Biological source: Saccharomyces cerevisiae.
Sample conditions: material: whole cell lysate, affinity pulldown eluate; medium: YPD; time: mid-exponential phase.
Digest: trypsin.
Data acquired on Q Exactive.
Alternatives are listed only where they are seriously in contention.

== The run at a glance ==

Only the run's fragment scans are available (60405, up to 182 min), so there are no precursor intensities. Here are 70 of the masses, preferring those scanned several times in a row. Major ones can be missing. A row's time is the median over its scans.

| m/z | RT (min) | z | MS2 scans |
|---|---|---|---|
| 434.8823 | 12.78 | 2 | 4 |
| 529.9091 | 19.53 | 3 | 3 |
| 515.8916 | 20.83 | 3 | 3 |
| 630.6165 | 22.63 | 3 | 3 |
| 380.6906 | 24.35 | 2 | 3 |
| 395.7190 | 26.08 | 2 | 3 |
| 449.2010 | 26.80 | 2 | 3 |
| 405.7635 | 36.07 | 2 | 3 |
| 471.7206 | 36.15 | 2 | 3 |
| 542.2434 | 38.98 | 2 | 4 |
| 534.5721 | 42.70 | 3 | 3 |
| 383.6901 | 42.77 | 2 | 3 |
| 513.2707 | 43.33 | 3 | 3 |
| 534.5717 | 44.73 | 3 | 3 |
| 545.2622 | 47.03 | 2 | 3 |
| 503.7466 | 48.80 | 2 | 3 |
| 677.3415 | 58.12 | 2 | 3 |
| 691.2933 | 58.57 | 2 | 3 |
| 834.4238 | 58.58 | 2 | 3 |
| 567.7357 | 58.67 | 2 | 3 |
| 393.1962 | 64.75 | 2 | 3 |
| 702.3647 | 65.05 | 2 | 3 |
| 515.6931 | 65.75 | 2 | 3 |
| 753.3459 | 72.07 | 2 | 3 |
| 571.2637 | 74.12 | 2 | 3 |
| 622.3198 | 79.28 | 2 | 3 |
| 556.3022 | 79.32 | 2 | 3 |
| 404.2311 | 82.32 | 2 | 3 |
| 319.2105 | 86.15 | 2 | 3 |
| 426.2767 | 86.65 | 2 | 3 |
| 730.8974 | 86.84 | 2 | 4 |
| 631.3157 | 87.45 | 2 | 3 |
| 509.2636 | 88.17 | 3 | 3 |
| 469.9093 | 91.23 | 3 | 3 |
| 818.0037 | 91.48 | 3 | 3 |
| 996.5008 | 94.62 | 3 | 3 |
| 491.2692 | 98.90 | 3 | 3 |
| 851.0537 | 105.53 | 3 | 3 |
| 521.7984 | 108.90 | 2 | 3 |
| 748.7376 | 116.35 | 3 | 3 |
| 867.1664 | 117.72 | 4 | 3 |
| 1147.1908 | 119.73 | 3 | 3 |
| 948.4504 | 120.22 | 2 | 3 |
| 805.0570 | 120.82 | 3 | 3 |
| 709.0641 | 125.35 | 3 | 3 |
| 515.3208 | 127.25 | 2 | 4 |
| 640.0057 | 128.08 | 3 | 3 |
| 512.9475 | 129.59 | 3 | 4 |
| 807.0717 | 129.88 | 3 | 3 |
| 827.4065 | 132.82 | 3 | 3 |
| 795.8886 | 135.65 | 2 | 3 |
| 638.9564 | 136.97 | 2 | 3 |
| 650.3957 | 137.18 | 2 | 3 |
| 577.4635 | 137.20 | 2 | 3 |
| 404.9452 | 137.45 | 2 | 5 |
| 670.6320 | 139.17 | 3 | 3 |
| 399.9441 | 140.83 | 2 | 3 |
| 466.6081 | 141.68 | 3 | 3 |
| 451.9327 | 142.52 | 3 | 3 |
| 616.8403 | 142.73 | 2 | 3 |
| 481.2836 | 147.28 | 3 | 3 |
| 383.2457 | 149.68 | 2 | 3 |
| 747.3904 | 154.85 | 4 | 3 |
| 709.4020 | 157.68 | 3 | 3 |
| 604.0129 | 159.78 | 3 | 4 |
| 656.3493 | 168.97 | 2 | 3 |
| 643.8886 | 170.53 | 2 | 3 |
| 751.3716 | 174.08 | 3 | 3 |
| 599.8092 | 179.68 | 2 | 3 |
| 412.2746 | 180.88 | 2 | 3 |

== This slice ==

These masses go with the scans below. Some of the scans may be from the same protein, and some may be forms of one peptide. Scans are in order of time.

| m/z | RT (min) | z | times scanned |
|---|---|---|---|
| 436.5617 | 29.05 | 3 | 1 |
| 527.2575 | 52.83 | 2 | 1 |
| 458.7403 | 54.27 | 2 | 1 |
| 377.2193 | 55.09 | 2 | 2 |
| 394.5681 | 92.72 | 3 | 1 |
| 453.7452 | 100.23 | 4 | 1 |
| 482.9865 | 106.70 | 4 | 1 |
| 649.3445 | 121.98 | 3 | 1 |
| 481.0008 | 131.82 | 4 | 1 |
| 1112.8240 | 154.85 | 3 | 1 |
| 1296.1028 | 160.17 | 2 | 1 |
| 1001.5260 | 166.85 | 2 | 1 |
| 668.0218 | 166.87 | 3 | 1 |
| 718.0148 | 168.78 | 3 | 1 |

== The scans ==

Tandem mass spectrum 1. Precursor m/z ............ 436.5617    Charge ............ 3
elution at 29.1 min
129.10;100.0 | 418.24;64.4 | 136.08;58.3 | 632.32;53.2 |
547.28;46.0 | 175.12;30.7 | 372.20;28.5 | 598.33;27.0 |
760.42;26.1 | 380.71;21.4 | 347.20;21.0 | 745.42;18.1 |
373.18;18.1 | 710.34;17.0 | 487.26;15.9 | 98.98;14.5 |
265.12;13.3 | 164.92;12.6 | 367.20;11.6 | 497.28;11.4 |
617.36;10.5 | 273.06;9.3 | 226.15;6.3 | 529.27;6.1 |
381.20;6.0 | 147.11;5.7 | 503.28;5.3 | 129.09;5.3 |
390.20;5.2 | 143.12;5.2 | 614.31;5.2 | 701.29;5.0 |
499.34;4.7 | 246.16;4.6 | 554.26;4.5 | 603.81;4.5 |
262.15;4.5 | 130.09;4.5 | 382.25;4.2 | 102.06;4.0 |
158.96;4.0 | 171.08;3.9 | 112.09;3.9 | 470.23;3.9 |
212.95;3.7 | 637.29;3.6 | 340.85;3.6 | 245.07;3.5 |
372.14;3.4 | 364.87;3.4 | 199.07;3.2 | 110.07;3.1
Fragment annotation: 102.06 = immonium E | 112.09 = immonium R-NH3 | 136.08 = immonium Y | 175.12 = y1 | 199.07 = b2-H2O | 226.15 = int(PK) | 246.16 = y2 | 347.20 = y3 | 372.20 = b6-H2O++ | 373.18 = b3 | 381.20 = b6++ | 382.25 = int(RPK) | 418.24 = y4 | 470.23 = b4 | 497.28 = int(DRPK) | 529.27 = y5-H2O | 547.28 = y5 | 598.33 = b5 | 603.81 = y10++ | 710.34 = y6
Proposed peptide: TDRPKYEATAR
Posterior probability: 0.99

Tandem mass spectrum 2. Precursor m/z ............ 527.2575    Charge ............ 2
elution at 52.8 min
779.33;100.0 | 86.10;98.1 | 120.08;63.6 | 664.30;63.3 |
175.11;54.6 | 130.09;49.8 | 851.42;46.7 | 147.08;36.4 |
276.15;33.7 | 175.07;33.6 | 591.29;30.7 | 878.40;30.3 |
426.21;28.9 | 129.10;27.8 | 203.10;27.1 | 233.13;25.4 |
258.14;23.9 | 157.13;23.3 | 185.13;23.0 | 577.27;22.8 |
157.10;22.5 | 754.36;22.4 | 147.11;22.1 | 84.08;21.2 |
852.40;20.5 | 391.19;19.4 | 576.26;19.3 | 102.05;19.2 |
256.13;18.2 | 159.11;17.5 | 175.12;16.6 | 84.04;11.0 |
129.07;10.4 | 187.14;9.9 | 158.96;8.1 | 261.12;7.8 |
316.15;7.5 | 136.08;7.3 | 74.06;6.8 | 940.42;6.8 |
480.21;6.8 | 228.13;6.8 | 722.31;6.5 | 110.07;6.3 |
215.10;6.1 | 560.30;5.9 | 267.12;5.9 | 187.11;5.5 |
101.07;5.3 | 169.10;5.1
Fragment annotation: 74.06 = a1 | 84.04 = immonium E-H2O | 84.08 = immonium K-NH3 | 86.10 = immonium L/I | 102.05 = immonium E | 129.10 = y1-H2O | 130.09 = y1-NH3 | 136.08 = immonium Y | 147.11 = y1 | 175.11 = a2 | 203.10 = b2 | 258.14 = y2-H2O | 276.15 = y2 | 316.15 = int(SID) | 426.21 = y7++ | 576.26 = int(PYSID) | 591.29 = y5 | 754.36 = y6 | 851.42 = y7
Proposed peptide: TTPYSIDEK
Posterior probability: 0.99
Apparently also in the isolation window: SSVDSWSER, charge 2, m/z 526.74; its peaks: 175.07 = b2 | 175.12 = y1 | 391.19 = y3 | 577.27 = y4 | 664.30 = y5 | 779.33 = y6 | 878.40 = y7

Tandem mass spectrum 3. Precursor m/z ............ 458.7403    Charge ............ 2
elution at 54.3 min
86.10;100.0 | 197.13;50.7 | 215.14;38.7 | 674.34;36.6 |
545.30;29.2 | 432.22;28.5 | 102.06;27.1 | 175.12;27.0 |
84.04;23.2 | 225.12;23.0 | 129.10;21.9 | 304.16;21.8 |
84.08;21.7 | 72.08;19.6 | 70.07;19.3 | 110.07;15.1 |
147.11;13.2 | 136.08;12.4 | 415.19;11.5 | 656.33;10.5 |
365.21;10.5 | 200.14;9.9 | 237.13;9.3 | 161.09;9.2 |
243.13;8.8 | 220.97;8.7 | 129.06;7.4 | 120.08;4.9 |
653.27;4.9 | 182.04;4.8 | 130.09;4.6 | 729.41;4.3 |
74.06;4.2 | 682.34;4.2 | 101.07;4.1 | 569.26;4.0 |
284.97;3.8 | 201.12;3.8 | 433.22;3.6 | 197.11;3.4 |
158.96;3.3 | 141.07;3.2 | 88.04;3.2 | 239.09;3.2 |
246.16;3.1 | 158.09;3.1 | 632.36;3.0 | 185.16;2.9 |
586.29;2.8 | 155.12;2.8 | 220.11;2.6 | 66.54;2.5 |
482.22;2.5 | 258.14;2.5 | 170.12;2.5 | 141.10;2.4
Fragment annotation: 84.04 = immonium E-H2O | 86.10 = immonium L/I | 101.07 = immonium Q | 102.06 = a1 | 158.09 = y1-NH3 | 175.12 = y1 | 215.14 = a2 | 225.12 = b2-H2O | 243.13 = b2 | 304.16 = y2 | 415.19 = y3-NH3 | 432.22 = y3 | 545.30 = y4 | 656.33 = y5-H2O | 674.34 = y5
Proposed peptide: ELELQER
Posterior probability: 0.60
Competing matches: EIELQER - 0.35; ELEIQER - 0.05

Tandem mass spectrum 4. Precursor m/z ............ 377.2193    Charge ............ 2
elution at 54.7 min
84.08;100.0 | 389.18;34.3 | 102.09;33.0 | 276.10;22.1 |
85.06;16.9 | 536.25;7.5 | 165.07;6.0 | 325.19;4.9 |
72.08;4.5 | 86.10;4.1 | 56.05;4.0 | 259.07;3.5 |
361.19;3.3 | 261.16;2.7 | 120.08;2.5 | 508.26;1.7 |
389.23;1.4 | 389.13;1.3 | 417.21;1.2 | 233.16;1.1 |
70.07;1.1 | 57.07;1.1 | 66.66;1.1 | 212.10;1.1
Fragment annotation: none
Proposed peptide: none found

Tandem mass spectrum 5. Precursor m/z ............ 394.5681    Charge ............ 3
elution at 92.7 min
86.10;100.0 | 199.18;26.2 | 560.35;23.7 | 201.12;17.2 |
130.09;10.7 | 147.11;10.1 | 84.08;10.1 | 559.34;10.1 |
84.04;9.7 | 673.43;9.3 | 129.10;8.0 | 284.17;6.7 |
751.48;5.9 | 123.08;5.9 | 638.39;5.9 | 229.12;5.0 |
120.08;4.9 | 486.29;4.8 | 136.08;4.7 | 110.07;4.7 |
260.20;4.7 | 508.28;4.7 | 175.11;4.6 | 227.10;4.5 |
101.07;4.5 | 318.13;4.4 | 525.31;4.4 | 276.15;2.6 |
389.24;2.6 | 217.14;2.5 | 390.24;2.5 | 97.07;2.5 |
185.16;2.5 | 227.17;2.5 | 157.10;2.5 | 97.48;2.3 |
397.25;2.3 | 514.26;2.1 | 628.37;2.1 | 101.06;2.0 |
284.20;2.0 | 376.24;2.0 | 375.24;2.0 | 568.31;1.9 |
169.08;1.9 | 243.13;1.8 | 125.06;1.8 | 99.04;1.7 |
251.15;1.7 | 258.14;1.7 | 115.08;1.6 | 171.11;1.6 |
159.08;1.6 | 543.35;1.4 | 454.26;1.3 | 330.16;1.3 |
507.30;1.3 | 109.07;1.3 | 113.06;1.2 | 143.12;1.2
Fragment annotation: 84.04 = immonium Q-NH3 | 84.08 = immonium K-NH3 | 86.10 = immonium L/I | 101.07 = immonium Q | 110.07 = immonium H | 129.10 = y1-H2O | 130.09 = y1-NH3 | 147.11 = y1 | 175.11 = a2 | 199.18 = int(IL-CO) | 201.12 = int(DI-CO) | 227.17 = int(IL) | 229.12 = int(DI) | 251.15 = int(LH) | 284.17 = y2 | 318.13 = b3 | 330.16 = int(TDI) | 376.24 = y6++ | 397.25 = y3 | 508.28 = y4-NH3 | 525.31 = y4 | 638.39 = y5 | 751.48 = y6
Proposed peptide: TTDILIQLHK
Posterior probability: 0.99

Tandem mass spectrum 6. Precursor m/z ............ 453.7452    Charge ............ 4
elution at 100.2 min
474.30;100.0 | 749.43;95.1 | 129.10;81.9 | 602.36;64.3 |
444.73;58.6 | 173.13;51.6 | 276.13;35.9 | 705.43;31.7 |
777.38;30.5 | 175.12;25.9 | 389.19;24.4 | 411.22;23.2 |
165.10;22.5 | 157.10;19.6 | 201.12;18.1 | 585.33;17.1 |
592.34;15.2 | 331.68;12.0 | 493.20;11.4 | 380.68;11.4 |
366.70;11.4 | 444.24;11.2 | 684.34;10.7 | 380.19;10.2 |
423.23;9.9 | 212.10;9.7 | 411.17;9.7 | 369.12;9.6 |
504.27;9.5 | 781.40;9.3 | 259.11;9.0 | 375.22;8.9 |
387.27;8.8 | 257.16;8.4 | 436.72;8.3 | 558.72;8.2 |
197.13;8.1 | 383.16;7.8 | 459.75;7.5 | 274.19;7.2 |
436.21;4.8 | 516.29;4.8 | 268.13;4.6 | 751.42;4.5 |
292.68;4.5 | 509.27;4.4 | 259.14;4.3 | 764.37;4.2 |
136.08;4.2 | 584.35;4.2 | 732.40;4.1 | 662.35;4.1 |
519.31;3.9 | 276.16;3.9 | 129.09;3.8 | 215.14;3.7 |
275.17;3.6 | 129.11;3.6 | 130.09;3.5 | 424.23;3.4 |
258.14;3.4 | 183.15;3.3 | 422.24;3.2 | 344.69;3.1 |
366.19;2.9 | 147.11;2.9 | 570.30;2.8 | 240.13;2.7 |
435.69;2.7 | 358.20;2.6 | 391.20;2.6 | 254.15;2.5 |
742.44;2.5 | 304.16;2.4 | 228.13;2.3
Fragment annotation: 129.11 = a1 | 175.12 = y1 | 276.16 = y2 | 366.70 = b6-H2O++ | 391.20 = y6++ | 411.22 = b7++ | 423.23 = y3 | 459.75 = b8++ | 516.29 = b9++ | 570.30 = y4 | 684.34 = y5 | 764.37 = y6-NH3 | 781.40 = y6
Proposed peptide: RKHNVDAPIPNFFTR
Posterior probability: 0.90
Apparently also in the isolation window: GVFQSLVR, charge 2, m/z 453.26; its peaks: 157.10 = b2 | 274.19 = y2 | 304.16 = b3 | 387.27 = y3 | 474.30 = y4 | 602.36 = y5 | 749.43 = y6

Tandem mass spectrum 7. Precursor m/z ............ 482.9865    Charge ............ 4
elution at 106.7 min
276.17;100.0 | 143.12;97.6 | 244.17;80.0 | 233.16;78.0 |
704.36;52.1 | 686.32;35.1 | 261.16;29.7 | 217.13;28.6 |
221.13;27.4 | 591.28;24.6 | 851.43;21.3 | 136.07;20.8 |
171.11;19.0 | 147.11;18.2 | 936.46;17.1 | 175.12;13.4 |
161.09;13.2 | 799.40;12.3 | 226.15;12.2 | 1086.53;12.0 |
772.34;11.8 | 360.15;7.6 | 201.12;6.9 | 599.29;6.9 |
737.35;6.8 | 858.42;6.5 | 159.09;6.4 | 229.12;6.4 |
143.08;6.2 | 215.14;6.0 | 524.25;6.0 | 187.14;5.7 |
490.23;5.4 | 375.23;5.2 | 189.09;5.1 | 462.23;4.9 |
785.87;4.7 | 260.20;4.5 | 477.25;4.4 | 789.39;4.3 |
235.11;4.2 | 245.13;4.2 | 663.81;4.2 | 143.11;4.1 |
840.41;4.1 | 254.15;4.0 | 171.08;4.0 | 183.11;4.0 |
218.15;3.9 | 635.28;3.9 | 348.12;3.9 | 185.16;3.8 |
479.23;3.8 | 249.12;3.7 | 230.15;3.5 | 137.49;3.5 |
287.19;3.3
Fragment annotation: 143.12 = a2 | 171.11 = b2 | 175.12 = y1 | 230.15 = a3 | 276.17 = y2 | 360.15 = int(PFD) | 462.23 = y4 | 524.25 = y13+++ | 599.29 = y5 | 635.28 = int(PFDFQ) | 663.81 = y11++ | 686.32 = y6 | 737.35 = y12++ | 772.34 = int(PFDFQH) | 785.87 = y13++ | 799.40 = y7 | 936.46 = y8
Proposed peptide: GISTPFDFQHISHADTR
Posterior probability: 0.99

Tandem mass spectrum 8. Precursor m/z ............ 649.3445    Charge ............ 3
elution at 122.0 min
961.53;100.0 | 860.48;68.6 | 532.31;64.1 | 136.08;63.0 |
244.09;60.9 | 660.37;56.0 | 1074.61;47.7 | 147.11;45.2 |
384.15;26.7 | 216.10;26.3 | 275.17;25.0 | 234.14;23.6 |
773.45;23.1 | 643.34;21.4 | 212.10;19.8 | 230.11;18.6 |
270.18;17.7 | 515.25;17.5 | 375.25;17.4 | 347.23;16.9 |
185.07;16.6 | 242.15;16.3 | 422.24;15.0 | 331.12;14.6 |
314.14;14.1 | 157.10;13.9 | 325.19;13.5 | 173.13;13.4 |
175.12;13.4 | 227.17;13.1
Fragment annotation: 147.11 = y1 | 212.10 = int(QT-H2O) | 216.10 = a2 | 230.11 = int(QT) | 234.14 = y2 | 242.15 = int(LQ) | 244.09 = b2 | 314.14 = int(QGQ) | 331.12 = b3 | 347.23 = y3 | 384.15 = b4-H2O | 515.25 = b5 | 532.31 = y5 | 643.34 = precursor-H2O+++ | 660.37 = y6 | 773.45 = y7 | 860.48 = y8 | 961.53 = y9 | 1074.61 = y10
Proposed peptide: NESALQTQITSLQGQISK
Posterior probability: 0.99

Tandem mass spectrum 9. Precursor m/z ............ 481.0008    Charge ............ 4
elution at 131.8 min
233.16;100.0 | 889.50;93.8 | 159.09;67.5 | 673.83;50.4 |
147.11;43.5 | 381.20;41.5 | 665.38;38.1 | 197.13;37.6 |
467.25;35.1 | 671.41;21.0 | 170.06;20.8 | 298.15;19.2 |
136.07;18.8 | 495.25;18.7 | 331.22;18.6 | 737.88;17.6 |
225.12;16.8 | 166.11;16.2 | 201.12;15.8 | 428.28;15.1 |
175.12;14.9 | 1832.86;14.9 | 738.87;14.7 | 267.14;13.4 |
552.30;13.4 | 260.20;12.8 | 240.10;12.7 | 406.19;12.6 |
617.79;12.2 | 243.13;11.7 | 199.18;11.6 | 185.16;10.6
Fragment annotation: 159.09 = immonium W | 166.11 = y2++ | 175.12 = y1 | 225.12 = int(LE-H2O) | 233.16 = a2 | 243.13 = int(LE) | 267.14 = y4++ | 331.22 = y2 | 381.20 = y6++ | 495.25 = y8++ | 673.83 = y11++ | 737.88 = y12++
Proposed peptide: FIWKLEDIDIDSDRR
Posterior probability: 0.99

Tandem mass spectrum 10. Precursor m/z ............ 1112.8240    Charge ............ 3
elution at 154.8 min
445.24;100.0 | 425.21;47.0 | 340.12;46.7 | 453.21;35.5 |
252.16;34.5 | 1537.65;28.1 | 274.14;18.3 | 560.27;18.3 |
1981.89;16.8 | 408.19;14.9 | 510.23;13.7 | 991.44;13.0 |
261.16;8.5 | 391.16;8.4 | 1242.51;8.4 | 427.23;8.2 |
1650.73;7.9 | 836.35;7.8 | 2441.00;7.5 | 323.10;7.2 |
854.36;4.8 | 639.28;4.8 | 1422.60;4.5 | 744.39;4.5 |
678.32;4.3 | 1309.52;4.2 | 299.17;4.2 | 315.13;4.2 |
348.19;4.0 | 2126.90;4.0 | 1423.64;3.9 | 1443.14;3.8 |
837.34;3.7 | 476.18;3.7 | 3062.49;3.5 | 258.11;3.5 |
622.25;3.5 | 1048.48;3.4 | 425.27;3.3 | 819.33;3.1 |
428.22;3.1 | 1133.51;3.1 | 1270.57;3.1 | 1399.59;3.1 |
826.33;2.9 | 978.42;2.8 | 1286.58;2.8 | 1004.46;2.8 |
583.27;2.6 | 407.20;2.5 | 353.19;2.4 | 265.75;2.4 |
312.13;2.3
Fragment annotation: 258.11 = int(EQ) | 261.16 = y2 | 312.13 = a3 | 315.13 = int(GEQ) | 323.10 = b3-NH3 | 340.12 = b3 | 348.19 = y3 | 425.21 = a4 | 427.23 = y4-H2O | 428.22 = y4-NH3 | 445.24 = y4 | 453.21 = b4 | 476.18 = int(EQSM) | 510.23 = b5 | 560.27 = y5 | 622.25 = b6-NH3 | 639.28 = b6 | 744.39 = y7 | 836.35 = b8-H2O | 837.34 = b8-NH3 | 854.36 = b8 | 991.44 = y17++ | 1133.51 = y10 | 1242.51 = b11 | 1270.57 = y11 | 1981.89 = y17
Proposed peptide: [Gln->pyro-Glu]-QNNIGEQSMQELPEDQIEHEMEAIDPSNK
Posterior probability: 0.99

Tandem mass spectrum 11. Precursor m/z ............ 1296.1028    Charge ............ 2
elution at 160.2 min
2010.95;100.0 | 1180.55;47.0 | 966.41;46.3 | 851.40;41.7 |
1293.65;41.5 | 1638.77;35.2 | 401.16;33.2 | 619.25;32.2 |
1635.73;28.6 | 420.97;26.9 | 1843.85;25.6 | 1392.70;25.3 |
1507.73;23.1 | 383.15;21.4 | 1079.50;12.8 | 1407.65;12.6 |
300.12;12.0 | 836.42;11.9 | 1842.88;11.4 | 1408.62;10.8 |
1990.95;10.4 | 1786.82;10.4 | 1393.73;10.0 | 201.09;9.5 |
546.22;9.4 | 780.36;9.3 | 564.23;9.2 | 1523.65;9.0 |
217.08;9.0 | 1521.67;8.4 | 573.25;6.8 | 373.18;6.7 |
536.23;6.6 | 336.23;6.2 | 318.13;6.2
Fragment annotation: none
Proposed peptide: no confident match

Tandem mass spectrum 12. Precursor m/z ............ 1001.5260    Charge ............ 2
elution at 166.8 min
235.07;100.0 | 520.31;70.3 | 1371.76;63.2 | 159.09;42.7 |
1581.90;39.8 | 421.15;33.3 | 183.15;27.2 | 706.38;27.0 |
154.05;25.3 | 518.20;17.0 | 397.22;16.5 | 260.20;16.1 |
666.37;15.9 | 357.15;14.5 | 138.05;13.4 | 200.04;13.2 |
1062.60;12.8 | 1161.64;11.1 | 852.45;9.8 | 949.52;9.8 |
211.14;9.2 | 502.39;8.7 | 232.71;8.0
Fragment annotation: 159.09 = immonium W | 183.15 = int(PL-CO) | 211.14 = int(PL) | 235.07 = b2 | 260.20 = y2 | 357.15 = b3-CH4SO | 397.22 = int(WPL) | 421.15 = b3 | 518.20 = b4 | 520.31 = y4 | 666.37 = int(PLNVEL) | 706.38 = y5 | 1371.76 = y11 | 1581.90 = y13
Proposed peptide: SM[Oxidation]WPLPLNVELWPYIK
Posterior probability: 0.99

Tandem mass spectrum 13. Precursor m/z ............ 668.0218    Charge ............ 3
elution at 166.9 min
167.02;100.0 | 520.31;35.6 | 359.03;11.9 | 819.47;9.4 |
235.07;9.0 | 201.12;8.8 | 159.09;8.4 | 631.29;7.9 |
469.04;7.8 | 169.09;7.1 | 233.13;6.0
Fragment annotation: 159.09 = immonium W | 235.07 = b2 | 520.31 = y4 | 631.29 = b5 | 819.47 = y6
Proposed peptide: SM[Oxidation]WPLPLNVELWPYIK
Posterior probability: 0.90

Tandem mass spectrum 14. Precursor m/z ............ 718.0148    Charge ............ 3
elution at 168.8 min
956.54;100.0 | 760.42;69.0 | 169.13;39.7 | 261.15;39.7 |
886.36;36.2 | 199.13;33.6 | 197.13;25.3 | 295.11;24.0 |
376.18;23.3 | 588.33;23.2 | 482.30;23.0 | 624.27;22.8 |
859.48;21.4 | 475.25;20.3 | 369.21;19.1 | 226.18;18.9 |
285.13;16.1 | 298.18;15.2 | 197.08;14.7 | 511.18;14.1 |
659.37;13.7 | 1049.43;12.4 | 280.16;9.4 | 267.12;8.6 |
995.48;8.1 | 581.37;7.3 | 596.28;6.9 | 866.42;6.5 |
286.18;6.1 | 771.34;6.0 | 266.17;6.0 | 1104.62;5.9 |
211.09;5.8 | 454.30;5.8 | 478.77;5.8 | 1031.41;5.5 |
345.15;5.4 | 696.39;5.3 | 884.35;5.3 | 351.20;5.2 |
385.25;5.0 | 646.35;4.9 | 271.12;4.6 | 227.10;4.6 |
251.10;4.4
Fragment annotation: 169.13 = int(PV-CO) | 197.13 = int(PV) | 261.15 = y2 | 267.12 = a2 | 280.16 = int(PVT-H2O) | 286.18 = int(TAL) | 295.11 = b2 | 298.18 = int(PVT) | 369.21 = int(PVTA) | 376.18 = y3 | 475.25 = y4 | 478.77 = y9++ | 482.30 = int(PVTAL) | 511.18 = b4 | 581.37 = int(PVTALV) | 588.33 = y5 | 624.27 = b5 | 659.37 = y6 | 760.42 = y7 | 771.34 = b6 | 859.48 = y8 | 886.36 = b7 | 956.54 = y9 | 1031.41 = b8-H2O | 1049.43 = b8
Proposed peptide: M[Oxidation]FTDLFDYFPVTALVDNK
Posterior probability: 0.99

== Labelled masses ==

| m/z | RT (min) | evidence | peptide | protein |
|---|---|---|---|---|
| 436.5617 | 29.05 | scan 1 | TDRPKYEATAR | UBC4 |
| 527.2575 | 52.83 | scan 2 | TTPYSIDEK | LYP1 |
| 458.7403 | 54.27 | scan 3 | ELELQER (I or L uncertain) | SVL3 (or a close relative) |
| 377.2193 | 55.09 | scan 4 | unassigned | - |
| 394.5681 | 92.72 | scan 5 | TTDILIQLHK | NRP1 |
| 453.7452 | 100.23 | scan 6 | RKHNVDAPIPNFFTR | AVT3 |
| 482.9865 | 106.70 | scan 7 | GISTPFDFQHISHADTR | GIC2 |
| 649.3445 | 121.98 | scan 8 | NESALQTQITSLQGQISK | SVL3 |
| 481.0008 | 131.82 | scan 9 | FIWKLEDIDIDSDRR | LYP1 |
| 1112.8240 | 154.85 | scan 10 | [Gln->pyro-Glu]-QNNIGEQSMQELPEDQIEHEMEAIDPSNK | LYP1 |
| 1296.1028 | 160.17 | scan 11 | unassigned | - |
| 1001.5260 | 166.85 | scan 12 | SM[Oxidation]WPLPLNVELWPYIK | COS2 |
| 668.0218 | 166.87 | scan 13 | SM[Oxidation]WPLPLNVELWPYIK | COS2 |
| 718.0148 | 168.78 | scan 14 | M[Oxidation]FTDLFDYFPVTALVDNK | PPH22 |

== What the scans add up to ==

- Scans 2, 9 and 10: 3 peptides of Lysine-specific permease (LYP1, P32487). These scans cover residues 17-54 and 573-587 of its 611 residues.
- Scans 3 and 8: 2 peptides of Styryl dye vacuolar localization protein 3 (SVL3, Q03088). These scans cover residues 368-385 and 519-525 of its 825 residues. 1 of the peptides could also come from a close relative.